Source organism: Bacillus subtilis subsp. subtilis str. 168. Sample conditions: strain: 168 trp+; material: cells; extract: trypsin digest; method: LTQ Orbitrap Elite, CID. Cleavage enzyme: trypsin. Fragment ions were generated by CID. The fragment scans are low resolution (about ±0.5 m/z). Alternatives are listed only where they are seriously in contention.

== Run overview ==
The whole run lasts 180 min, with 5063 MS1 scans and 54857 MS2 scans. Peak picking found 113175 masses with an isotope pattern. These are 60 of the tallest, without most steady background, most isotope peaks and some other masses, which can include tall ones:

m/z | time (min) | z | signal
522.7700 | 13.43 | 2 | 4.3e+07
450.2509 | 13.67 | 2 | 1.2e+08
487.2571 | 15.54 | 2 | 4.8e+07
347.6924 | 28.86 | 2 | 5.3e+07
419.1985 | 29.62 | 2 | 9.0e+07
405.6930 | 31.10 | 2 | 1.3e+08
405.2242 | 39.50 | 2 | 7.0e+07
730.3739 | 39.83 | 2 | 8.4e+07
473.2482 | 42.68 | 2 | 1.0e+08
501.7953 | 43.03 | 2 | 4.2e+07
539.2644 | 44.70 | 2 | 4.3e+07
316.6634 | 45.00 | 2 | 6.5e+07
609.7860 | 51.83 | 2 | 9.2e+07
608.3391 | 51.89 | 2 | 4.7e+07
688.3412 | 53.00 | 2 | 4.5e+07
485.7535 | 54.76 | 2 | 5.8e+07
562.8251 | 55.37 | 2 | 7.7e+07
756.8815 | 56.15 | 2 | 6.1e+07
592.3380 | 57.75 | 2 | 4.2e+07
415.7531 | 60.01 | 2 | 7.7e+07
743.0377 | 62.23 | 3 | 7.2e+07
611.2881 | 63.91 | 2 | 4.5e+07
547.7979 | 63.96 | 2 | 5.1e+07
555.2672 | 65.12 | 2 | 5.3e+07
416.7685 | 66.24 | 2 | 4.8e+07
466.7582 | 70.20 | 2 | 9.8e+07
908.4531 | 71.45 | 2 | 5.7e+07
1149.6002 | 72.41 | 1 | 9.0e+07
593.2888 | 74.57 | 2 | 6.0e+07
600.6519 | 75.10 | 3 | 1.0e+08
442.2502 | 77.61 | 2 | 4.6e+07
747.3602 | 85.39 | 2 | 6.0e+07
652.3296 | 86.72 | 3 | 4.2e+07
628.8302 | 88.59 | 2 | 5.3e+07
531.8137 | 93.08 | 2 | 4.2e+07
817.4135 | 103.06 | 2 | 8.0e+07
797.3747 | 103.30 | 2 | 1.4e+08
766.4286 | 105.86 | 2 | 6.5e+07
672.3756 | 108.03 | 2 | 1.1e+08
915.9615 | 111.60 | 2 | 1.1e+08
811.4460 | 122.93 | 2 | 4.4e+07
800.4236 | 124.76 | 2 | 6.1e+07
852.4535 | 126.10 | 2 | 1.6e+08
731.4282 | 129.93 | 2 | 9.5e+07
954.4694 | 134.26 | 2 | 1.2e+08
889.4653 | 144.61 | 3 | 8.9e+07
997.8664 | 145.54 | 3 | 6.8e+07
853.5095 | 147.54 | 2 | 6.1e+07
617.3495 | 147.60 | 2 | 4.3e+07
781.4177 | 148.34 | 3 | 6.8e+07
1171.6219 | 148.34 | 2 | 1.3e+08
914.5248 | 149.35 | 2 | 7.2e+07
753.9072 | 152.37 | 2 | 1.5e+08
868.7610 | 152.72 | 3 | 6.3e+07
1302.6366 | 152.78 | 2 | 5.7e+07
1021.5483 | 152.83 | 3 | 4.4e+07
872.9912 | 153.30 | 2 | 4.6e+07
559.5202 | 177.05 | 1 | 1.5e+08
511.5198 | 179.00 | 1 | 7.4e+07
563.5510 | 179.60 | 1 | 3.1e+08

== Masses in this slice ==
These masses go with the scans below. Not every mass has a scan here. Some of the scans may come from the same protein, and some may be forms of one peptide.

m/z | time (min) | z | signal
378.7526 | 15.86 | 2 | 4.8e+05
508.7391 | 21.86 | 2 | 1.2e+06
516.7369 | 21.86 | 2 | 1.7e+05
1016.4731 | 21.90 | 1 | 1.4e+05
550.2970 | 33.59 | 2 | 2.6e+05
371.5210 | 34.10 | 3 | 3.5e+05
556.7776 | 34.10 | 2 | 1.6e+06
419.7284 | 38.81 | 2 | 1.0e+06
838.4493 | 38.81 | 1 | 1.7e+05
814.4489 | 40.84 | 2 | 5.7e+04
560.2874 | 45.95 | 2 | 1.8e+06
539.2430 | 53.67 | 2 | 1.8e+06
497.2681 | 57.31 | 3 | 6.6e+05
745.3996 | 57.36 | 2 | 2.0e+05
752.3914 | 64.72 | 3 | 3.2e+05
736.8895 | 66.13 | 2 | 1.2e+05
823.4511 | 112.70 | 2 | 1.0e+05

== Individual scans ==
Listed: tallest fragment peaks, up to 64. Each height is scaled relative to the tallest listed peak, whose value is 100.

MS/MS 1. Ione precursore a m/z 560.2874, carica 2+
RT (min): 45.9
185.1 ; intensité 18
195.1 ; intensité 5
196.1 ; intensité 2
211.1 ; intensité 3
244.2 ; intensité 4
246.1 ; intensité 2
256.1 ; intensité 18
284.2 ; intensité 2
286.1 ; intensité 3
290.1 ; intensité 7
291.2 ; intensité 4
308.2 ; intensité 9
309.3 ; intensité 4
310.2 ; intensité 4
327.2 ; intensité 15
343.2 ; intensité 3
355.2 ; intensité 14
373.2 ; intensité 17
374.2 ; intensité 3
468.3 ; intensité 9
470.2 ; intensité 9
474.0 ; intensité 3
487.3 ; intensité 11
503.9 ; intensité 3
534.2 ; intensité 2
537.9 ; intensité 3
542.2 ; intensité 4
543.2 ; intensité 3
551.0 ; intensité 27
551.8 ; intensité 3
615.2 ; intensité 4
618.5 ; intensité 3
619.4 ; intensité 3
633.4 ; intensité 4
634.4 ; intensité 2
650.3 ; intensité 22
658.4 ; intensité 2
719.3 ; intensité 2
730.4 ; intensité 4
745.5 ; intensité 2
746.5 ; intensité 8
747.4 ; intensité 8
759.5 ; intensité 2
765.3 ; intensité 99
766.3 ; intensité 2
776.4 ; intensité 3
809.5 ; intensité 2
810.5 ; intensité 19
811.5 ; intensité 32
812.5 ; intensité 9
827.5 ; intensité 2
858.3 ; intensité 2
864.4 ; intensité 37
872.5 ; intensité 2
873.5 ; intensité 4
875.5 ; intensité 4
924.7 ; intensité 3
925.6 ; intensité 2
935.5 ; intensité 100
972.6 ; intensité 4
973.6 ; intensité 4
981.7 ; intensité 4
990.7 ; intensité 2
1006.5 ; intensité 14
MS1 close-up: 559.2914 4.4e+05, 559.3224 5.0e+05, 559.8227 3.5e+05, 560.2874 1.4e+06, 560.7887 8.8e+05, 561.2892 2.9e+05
Call: IAAVDYNPEK
Estimated probability: 0.99
Peak annotations: [(185.1, "b2"), (256.1, "b3"), (327.2, "a4"), (355.2, "b4"), (373.2, "y3"), (374.2, "y3 isotope"), (468.3, "y8^2"), (470.2, "b5"), (487.3, "y4"), (503.9, "y9^2"), (615.2, "b6-18"), (633.4, "b6"), (634.4, "b6 isotope"), (650.3, "y5"), (719.3, "a7"), (730.4, "b7-17"), (765.3, "y6"), (766.3, "y6 isotope"), (864.4, "y7"), (935.5, "y8"), (1006.5, "y9")]

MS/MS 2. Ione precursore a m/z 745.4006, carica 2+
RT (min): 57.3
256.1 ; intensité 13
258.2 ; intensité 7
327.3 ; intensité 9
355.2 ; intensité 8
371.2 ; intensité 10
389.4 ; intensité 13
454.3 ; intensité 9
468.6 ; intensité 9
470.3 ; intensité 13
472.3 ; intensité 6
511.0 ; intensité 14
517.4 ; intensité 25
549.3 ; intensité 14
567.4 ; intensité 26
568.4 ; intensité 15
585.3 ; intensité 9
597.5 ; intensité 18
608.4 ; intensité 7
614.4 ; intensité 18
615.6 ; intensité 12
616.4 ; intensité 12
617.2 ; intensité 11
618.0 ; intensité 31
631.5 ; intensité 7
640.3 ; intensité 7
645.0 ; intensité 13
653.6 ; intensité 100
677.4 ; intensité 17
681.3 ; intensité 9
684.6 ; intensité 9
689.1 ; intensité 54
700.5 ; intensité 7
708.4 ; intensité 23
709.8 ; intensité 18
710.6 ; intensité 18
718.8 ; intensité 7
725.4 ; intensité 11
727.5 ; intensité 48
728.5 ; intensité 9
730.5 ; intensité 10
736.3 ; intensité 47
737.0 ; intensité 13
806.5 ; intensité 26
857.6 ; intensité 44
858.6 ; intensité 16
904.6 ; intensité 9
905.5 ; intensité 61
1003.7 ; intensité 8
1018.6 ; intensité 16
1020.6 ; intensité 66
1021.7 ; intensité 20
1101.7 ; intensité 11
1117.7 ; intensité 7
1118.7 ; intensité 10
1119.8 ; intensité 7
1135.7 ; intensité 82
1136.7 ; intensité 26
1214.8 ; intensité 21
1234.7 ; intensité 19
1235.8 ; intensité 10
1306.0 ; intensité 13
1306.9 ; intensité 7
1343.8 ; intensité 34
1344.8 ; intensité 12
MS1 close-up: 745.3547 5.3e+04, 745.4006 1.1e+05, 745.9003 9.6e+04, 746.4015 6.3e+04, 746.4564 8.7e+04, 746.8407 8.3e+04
Against scan 1, this peptide measures about 370.23 Da heavier. Recurring here: scan 1's b3 and b5. Shifted by that mass, divided by the ion's charge: that scan's y4 to 857.6 (y7 here), y5 to 1020.6 (y8 here), y6 to 1135.7 (y9 here), y7 to 1234.7 (y10 here), y8^2 to 653.6 (y11^2 here).
Call: IAAVDYNPEKLEK
Estimated probability: 0.99
Peak annotations: [(256.1, "b3"), (258.2, "y2-18"), (327.3, "a4"), (389.4, "y3"), (470.3, "b5"), (511.0, "y8^2"), (517.4, "y4"), (618.0, "y10^2"), (653.6, "y11^2"), (689.1, "y12^2"), (730.5, "b7-17"), (736.3, "prec-18^2"), (857.6, "y7"), (858.6, "y7 isotope"), (1003.7, "y8-17"), (1020.6, "y8"), (1021.7, "y8 isotope"), (1101.7, "b10"), (1117.7, "y9-18"), (1135.7, "y9"), (1136.7, "y9 isotope"), (1214.8, "b11"), (1234.7, "y10"), (1235.8, "y10 isotope"), (1343.8, "b12"), (1344.8, "b12 isotope")]

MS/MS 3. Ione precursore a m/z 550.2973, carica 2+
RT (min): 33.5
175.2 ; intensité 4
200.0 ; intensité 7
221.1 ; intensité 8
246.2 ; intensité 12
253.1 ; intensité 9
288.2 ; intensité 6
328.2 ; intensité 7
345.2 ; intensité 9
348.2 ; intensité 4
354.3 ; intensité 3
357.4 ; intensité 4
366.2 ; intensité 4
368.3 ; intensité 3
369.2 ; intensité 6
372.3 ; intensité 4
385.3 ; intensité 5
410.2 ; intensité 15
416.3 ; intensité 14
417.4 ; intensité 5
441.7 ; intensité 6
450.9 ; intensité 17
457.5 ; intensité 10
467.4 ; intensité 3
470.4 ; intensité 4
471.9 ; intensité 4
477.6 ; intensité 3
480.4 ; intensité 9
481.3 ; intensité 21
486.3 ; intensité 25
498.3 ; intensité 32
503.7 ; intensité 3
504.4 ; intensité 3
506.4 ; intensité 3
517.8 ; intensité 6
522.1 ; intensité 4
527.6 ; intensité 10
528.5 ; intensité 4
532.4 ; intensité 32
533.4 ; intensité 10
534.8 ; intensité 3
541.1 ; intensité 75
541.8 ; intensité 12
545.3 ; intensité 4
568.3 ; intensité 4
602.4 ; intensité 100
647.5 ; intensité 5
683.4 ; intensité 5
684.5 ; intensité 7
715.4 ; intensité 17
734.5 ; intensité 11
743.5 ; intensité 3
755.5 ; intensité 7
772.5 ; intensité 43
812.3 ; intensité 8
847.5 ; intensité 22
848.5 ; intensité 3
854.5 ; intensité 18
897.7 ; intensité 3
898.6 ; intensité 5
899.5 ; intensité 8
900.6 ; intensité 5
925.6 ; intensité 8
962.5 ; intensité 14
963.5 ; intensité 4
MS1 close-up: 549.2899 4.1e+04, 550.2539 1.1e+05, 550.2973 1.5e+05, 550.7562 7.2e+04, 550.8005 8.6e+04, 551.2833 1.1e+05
Call: GAAQGIGEAVAR
Estimated probability: 0.99
Peak annotations: [(175.2, "y1"), (246.2, "y2"), (345.2, "y3"), (368.3, "b5-17"), (385.3, "b5"), (416.3, "y4"), (417.4, "y4 isotope"), (450.9, "y9^2"), (480.4, "b6-18"), (481.3, "b6-17"), (486.3, "y10^2"), (498.3, "b6"), (541.1, "prec-18^2"), (545.3, "y5"), (602.4, "y6"), (684.5, "b8"), (715.4, "y7"), (772.5, "y8"), (854.5, "b10"), (925.6, "b11")]

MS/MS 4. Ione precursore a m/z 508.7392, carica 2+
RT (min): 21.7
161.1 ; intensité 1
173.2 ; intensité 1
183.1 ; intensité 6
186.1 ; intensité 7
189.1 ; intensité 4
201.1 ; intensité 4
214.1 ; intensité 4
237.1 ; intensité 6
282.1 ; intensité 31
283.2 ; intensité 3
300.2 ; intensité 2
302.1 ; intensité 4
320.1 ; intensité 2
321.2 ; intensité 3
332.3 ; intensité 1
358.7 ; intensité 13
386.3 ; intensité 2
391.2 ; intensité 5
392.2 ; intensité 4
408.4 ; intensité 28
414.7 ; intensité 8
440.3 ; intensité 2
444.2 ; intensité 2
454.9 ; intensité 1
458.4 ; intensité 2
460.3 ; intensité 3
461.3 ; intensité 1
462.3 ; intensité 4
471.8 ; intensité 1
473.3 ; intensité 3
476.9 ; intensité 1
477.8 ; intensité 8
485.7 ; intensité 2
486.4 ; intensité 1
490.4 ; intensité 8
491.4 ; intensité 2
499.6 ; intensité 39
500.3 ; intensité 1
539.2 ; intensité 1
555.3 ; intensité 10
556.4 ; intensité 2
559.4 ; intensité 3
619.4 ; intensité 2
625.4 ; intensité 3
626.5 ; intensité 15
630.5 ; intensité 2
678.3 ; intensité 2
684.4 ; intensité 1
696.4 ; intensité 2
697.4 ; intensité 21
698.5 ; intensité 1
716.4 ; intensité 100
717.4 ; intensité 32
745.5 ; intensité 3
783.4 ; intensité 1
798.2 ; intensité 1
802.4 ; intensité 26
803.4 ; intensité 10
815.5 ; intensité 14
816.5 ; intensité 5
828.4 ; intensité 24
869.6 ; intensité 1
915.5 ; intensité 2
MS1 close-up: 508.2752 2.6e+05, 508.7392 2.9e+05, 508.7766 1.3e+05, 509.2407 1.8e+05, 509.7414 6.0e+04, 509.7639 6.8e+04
Call: TSMAAYASSK
Estimated probability: 0.99
Peak annotations: [(189.1, "b2"), (302.1, "b3-18"), (320.1, "b3"), (321.2, "y3"), (391.2, "b4"), (392.2, "y4"), (414.7, "y8^2"), (444.2, "b5-18"), (458.4, "y9^2"), (462.3, "b5"), (499.6, "prec-18^2"), (555.3, "y5"), (556.4, "y5 isotope"), (625.4, "b6"), (626.5, "y6"), (696.4, "b7"), (697.4, "y7"), (698.5, "y7 isotope"), (783.4, "b8"), (828.4, "y8")]

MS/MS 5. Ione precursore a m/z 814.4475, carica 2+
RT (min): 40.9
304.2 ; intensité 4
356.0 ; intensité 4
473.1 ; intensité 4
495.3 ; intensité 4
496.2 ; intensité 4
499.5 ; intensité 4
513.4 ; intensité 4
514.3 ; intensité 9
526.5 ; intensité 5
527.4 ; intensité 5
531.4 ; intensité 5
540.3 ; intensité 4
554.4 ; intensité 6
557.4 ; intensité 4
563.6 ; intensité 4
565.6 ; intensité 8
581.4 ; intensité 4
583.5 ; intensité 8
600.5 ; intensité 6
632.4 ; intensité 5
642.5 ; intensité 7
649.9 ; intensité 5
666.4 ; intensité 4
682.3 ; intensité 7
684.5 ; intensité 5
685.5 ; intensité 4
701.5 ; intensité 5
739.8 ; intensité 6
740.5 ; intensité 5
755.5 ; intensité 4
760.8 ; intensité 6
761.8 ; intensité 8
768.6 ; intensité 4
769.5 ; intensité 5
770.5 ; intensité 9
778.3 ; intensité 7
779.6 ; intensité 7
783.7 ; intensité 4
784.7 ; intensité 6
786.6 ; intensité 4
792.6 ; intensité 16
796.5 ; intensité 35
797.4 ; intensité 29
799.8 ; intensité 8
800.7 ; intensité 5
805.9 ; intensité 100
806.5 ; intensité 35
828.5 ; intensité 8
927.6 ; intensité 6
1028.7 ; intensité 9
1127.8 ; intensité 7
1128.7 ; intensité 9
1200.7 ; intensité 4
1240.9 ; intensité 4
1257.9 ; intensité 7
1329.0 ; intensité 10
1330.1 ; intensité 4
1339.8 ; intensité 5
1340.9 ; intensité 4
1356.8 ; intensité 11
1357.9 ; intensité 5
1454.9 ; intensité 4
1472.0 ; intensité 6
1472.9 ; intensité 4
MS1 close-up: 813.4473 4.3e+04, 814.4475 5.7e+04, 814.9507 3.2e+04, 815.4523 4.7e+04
Call: RSGSIVTVGSNAAGVPR
Estimated probability: 0.99
Peak annotations: [(499.5, "y5"), (565.6, "b12^2"), (583.5, "b6-17"), (600.5, "b6"), (701.5, "b7"), (800.7, "b8"), (805.9, "prec-18^2"), (828.5, "y9"), (1028.7, "y11"), (1127.8, "y12"), (1200.7, "b13"), (1257.9, "b14"), (1339.8, "b15-17"), (1340.9, "b15-17 isotope"), (1356.8, "b15"), (1357.9, "b15 isotope"), (1454.9, "y16-17"), (1472.0, "y16"), (1472.9, "y16 isotope")]

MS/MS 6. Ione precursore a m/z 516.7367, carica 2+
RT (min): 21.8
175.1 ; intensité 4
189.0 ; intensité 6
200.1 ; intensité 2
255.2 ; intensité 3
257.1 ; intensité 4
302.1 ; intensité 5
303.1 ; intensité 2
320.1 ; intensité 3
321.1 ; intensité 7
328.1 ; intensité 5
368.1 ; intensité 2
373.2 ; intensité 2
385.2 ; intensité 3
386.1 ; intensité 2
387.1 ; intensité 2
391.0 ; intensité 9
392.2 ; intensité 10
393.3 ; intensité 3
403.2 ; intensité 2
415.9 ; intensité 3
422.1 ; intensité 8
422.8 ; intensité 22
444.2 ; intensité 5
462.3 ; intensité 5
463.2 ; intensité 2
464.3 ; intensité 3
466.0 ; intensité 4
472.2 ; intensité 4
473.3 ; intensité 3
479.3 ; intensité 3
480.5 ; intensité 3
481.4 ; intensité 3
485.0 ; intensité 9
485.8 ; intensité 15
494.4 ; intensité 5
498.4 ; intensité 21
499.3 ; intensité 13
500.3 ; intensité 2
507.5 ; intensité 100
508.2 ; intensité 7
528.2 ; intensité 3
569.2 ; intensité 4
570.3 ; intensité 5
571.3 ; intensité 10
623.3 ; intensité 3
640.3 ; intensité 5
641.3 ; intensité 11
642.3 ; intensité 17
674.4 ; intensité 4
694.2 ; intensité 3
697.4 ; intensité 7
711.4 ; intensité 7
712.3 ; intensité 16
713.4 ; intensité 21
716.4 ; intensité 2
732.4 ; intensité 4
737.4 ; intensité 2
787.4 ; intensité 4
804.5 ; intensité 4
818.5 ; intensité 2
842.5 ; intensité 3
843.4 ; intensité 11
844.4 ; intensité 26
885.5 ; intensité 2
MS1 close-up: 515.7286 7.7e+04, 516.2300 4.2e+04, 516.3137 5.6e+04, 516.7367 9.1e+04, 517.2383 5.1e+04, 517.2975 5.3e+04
Against scan 4, the neutral mass is about 16.00 Da heavier. Shared peaks include scan 4's b2, y3, y4 and y7. Moved by the same mass, divided by the ion's charge: that scan's b6 to 641.3, b7 to 712.3, y8 to 844.4, y8^2 to 422.8.
Call: TSM[Oxidation]AAYASSK
Estimated probability: 0.95
Peak annotations: [(189.0, "b2"), (321.1, "y3"), (392.2, "y4"), (393.3, "y4 isotope"), (422.8, "y8^2"), (507.5, "prec-18^2"), (623.3, "b6-18"), (641.3, "b6"), (694.2, "b7-18"), (697.4, "y7"), (712.3, "b7"), (844.4, "y8")]

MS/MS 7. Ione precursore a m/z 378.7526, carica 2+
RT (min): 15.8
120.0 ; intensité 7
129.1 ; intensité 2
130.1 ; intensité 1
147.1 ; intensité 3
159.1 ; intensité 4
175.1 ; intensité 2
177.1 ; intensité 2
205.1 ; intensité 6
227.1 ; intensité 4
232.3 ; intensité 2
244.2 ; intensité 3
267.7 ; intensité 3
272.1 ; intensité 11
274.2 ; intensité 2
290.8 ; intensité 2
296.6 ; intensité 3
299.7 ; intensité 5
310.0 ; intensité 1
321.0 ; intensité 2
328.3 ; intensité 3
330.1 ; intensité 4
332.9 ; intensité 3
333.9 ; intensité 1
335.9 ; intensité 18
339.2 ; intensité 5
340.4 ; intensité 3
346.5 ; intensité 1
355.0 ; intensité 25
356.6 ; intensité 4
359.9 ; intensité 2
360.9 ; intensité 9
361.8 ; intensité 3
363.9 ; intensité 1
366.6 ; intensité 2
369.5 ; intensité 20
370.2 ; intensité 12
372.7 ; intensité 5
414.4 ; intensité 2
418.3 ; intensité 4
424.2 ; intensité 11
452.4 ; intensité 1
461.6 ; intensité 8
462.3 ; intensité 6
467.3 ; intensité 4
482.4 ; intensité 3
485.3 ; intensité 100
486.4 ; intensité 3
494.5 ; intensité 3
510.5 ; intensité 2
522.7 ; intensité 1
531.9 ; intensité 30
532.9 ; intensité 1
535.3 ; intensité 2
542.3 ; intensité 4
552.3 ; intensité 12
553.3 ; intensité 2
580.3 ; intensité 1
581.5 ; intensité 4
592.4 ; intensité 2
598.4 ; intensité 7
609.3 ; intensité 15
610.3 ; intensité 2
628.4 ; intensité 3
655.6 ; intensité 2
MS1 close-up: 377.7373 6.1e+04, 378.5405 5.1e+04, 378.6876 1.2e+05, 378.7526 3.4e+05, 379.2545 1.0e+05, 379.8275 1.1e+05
Call: TGIPLKK
Estimated probability: 0.99
Peak annotations: [(129.1, "y1-18"), (147.1, "y1"), (159.1, "b2"), (244.2, "a3"), (272.1, "b3"), (369.5, "prec-18^2"), (482.4, "b5"), (485.3, "y4"), (486.4, "y4 isotope"), (581.5, "y5-17"), (598.4, "y5")]

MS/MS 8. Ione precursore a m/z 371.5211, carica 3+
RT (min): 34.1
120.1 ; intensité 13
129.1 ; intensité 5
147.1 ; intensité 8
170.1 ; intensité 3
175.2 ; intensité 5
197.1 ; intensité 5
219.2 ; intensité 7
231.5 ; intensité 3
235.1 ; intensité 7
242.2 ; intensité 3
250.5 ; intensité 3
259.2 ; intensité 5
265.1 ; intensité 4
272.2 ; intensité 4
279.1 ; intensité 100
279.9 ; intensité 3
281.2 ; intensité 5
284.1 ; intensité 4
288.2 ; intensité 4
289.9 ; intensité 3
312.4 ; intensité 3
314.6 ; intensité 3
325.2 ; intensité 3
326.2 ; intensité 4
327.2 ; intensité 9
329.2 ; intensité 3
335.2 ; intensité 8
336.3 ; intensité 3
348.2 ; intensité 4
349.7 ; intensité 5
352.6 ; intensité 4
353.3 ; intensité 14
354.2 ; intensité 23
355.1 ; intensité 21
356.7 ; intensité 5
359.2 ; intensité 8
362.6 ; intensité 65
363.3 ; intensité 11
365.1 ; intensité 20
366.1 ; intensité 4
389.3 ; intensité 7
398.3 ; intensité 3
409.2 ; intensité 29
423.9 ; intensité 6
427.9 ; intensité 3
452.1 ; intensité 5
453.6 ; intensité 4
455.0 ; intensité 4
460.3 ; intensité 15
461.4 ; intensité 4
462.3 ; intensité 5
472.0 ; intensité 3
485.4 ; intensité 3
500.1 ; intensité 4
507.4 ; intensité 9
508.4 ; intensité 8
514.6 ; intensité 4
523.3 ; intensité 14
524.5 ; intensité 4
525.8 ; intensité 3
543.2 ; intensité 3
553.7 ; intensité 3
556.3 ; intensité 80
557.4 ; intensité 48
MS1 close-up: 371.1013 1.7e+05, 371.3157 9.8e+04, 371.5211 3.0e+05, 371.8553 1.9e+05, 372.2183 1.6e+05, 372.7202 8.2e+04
Call: HAEAFPADVR
Estimated probability: 0.95
Peak annotations: [(120.1, "Imm-F"), (175.2, "y1"), (279.1, "y5^2 or b5^2"), (327.2, "b6^2"), (362.6, "b7^2"), (389.3, "y3"), (409.2, "b4"), (460.3, "y4"), (461.4, "y4 isotope"), (556.3, "b5")]

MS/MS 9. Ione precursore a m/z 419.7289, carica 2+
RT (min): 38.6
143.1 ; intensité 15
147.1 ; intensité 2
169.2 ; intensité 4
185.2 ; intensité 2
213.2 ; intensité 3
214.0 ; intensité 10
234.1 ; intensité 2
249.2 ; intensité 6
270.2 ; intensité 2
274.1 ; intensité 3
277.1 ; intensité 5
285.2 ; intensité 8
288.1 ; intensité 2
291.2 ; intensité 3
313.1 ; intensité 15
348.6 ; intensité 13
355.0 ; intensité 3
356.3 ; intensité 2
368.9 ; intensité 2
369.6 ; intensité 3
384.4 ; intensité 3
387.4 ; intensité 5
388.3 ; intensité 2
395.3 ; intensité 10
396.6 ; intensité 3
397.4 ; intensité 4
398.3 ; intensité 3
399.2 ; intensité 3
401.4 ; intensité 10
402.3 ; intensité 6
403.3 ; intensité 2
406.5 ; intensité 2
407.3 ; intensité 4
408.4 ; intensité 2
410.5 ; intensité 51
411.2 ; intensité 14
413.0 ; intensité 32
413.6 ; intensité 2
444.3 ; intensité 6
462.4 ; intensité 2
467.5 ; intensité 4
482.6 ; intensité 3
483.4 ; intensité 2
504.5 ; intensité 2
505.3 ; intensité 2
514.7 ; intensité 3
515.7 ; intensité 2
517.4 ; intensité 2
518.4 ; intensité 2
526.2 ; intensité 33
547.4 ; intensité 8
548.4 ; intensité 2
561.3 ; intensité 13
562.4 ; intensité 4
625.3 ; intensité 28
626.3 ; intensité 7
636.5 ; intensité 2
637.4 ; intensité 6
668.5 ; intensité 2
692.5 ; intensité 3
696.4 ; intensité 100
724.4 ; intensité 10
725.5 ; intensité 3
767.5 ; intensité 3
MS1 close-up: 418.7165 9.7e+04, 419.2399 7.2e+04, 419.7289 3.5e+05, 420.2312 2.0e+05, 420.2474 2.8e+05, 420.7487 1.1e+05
Call: AAAVMFTK
Estimated probability: 0.99
Peak annotations: [(143.1, "b2"), (147.1, "y1"), (214.0, "b3"), (285.2, "a4"), (313.1, "b4 or y5^2"), (348.6, "y6^2"), (395.3, "y3"), (410.5, "prec-18^2"), (444.3, "b5"), (526.2, "y4"), (625.3, "y5"), (626.3, "y5 isotope"), (692.5, "b7"), (696.4, "y6")]

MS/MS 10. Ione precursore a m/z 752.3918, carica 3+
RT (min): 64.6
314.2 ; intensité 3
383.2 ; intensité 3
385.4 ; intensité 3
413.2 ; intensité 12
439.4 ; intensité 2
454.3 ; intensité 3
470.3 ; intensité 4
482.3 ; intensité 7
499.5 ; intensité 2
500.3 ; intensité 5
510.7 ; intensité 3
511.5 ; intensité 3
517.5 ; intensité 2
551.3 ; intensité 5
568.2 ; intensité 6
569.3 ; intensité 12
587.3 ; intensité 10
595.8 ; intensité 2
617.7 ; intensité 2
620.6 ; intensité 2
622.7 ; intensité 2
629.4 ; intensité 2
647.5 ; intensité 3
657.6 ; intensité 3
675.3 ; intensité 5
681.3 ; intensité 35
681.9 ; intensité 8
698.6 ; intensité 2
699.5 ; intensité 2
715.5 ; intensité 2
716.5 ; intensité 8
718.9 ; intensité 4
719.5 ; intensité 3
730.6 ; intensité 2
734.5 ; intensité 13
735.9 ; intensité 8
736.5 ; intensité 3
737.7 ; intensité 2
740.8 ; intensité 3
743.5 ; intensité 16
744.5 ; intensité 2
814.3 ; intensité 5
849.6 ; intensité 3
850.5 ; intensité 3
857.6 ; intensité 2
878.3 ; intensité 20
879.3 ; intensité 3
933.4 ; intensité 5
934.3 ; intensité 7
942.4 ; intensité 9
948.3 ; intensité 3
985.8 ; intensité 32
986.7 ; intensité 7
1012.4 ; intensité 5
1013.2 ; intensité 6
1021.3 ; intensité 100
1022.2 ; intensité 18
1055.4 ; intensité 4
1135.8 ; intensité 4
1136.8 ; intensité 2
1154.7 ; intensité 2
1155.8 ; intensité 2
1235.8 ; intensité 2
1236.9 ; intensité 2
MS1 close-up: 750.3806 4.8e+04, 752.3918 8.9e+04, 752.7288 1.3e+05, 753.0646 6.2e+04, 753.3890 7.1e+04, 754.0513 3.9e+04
Call: TLASQGAHIAAVDYNPEKLEK
Estimated probability: 0.99
Peak annotations: [(500.3, "y4-17"), (517.5, "y4"), (681.3, "y19^3"), (743.5, "y6"), (744.5, "y6 isotope"), (849.6, "y15^2"), (857.6, "y7"), (878.3, "y16^2"), (942.4, "y17^2"), (985.8, "y18^2"), (1021.3, "y19^2")]

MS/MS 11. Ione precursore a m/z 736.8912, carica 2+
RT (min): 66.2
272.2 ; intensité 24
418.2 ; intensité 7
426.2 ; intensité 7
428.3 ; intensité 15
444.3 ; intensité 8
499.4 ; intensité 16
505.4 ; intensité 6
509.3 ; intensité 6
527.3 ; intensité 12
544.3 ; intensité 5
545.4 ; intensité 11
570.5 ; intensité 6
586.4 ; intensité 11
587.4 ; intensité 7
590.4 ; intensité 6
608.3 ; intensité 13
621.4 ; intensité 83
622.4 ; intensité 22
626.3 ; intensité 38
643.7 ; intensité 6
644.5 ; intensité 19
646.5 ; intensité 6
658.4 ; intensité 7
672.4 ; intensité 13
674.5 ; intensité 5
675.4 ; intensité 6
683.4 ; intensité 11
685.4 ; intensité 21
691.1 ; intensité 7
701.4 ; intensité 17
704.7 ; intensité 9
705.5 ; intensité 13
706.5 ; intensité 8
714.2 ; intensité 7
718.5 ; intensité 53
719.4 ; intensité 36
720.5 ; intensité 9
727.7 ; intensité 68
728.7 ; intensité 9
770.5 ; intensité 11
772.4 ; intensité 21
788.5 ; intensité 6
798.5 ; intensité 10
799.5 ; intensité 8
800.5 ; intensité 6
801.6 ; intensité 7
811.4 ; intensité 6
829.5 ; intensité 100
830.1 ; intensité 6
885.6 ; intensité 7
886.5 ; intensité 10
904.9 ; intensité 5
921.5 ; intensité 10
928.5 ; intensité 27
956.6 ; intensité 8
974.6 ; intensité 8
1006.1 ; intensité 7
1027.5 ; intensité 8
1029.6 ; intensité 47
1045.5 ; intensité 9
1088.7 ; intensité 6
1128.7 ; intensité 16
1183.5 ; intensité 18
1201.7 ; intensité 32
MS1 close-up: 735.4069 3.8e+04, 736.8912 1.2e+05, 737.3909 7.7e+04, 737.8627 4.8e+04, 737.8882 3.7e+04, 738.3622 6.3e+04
Compared with scan 5, this peptide measures about 155.11 Da lighter. Shared peaks include scan 5's y5. Shifted by that mass: that scan's b13 to 1045.5 (b12 here), b15 to 1201.7 (b14 here).
Call: SGSIVTVGSN[Deamidated]AAGVPR
Estimated probability: 0.99
Peak annotations: [(272.2, "y2"), (426.2, "b5-18"), (428.3, "y4"), (444.3, "b5"), (499.4, "y5"), (527.3, "b6-18"), (545.4, "b6"), (570.5, "y6"), (621.4, "y13^2"), (626.3, "b7-18"), (644.5, "b7"), (683.4, "b8-18"), (685.4, "y7"), (701.4, "b8"), (727.7, "prec-18^2"), (770.5, "b9-18"), (772.4, "y8"), (788.5, "b9"), (811.4, "y9-18"), (829.5, "y9"), (885.6, "b10-18"), (886.5, "b10-17"), (928.5, "y10"), (956.6, "b11-18"), (974.6, "b11"), (1027.5, "b12-18"), (1029.6, "y11"), (1045.5, "b12"), (1128.7, "y12"), (1183.5, "b14-18"), (1201.7, "b14")]

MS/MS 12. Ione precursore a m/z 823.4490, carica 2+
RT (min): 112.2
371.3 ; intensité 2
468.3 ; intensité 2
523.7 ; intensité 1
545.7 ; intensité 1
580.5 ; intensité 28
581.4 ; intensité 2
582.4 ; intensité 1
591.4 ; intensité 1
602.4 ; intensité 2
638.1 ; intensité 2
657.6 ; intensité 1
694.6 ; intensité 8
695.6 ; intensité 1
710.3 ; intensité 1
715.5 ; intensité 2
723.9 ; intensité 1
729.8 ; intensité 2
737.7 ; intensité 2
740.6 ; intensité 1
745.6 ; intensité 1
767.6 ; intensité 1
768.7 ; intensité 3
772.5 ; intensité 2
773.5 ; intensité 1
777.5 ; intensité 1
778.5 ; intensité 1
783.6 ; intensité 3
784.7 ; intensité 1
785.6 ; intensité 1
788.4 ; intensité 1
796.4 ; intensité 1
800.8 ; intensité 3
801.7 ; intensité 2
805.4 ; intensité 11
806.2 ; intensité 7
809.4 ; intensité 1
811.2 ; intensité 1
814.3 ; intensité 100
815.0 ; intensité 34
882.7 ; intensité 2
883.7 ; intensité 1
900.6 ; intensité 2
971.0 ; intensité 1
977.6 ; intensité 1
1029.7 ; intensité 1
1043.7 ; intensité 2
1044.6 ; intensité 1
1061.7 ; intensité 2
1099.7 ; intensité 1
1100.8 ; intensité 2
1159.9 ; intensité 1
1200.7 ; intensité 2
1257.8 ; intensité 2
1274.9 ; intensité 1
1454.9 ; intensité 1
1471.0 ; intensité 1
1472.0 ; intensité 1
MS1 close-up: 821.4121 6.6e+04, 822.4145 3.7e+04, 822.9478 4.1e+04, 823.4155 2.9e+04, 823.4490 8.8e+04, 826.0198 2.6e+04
Call: QELDLFVC[Carbamidomethyl]LRPVR selected as M+1
Estimated probability: 0.85
Peak annotations: [(580.5, "y9^2"), (694.6, "y11^2"), (783.6, "y6-17"), (784.7, "y6-17 isotope"), (814.3, "prec-18^2")]

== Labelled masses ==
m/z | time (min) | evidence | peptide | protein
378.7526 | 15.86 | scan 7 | TGIPLKK | dhbA
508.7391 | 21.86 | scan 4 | TSMAAYASSK | dhbA
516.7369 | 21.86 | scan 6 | TSM[Oxidation]AAYASSK | dhbA
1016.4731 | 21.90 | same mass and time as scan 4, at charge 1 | TSMAAYASSK | dhbA
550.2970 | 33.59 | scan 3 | GAAQGIGEAVAR | dhbA
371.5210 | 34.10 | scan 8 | HAEAFPADVR | dhbA
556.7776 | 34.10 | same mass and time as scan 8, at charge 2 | HAEAFPADVR | dhbA
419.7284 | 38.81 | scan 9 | AAAVMFTK | dhbA
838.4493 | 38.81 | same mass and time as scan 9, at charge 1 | AAAVMFTK | dhbA
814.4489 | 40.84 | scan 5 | RSGSIVTVGSNAAGVPR | dhbA
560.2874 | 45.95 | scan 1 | IAAVDYNPEK | dhbA
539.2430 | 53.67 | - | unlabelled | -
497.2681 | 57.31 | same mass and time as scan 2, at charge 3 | IAAVDYNPEKLEK | dhbA
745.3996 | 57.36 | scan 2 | IAAVDYNPEKLEK | dhbA
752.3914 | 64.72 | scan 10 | TLASQGAHIAAVDYNPEKLEK | dhbA
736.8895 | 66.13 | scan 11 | SGSIVTVGSN[Deamidated]AAGVPR | dhbA
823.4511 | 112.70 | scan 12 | QELDLFVC[Carbamidomethyl]LRPVR selected as M+1 | icd

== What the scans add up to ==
- Scans 1, 2, 3, 4, 5, 6, 7, 8, 9, 10 and 11: 10 peptides of 2,3-dihydro-2,3-dihydroxybenzoate dehydrogenase (dhbA, P39071). These scans cover residues 15-47, 58-67, 135-169 and 218-224 of its 261 residues.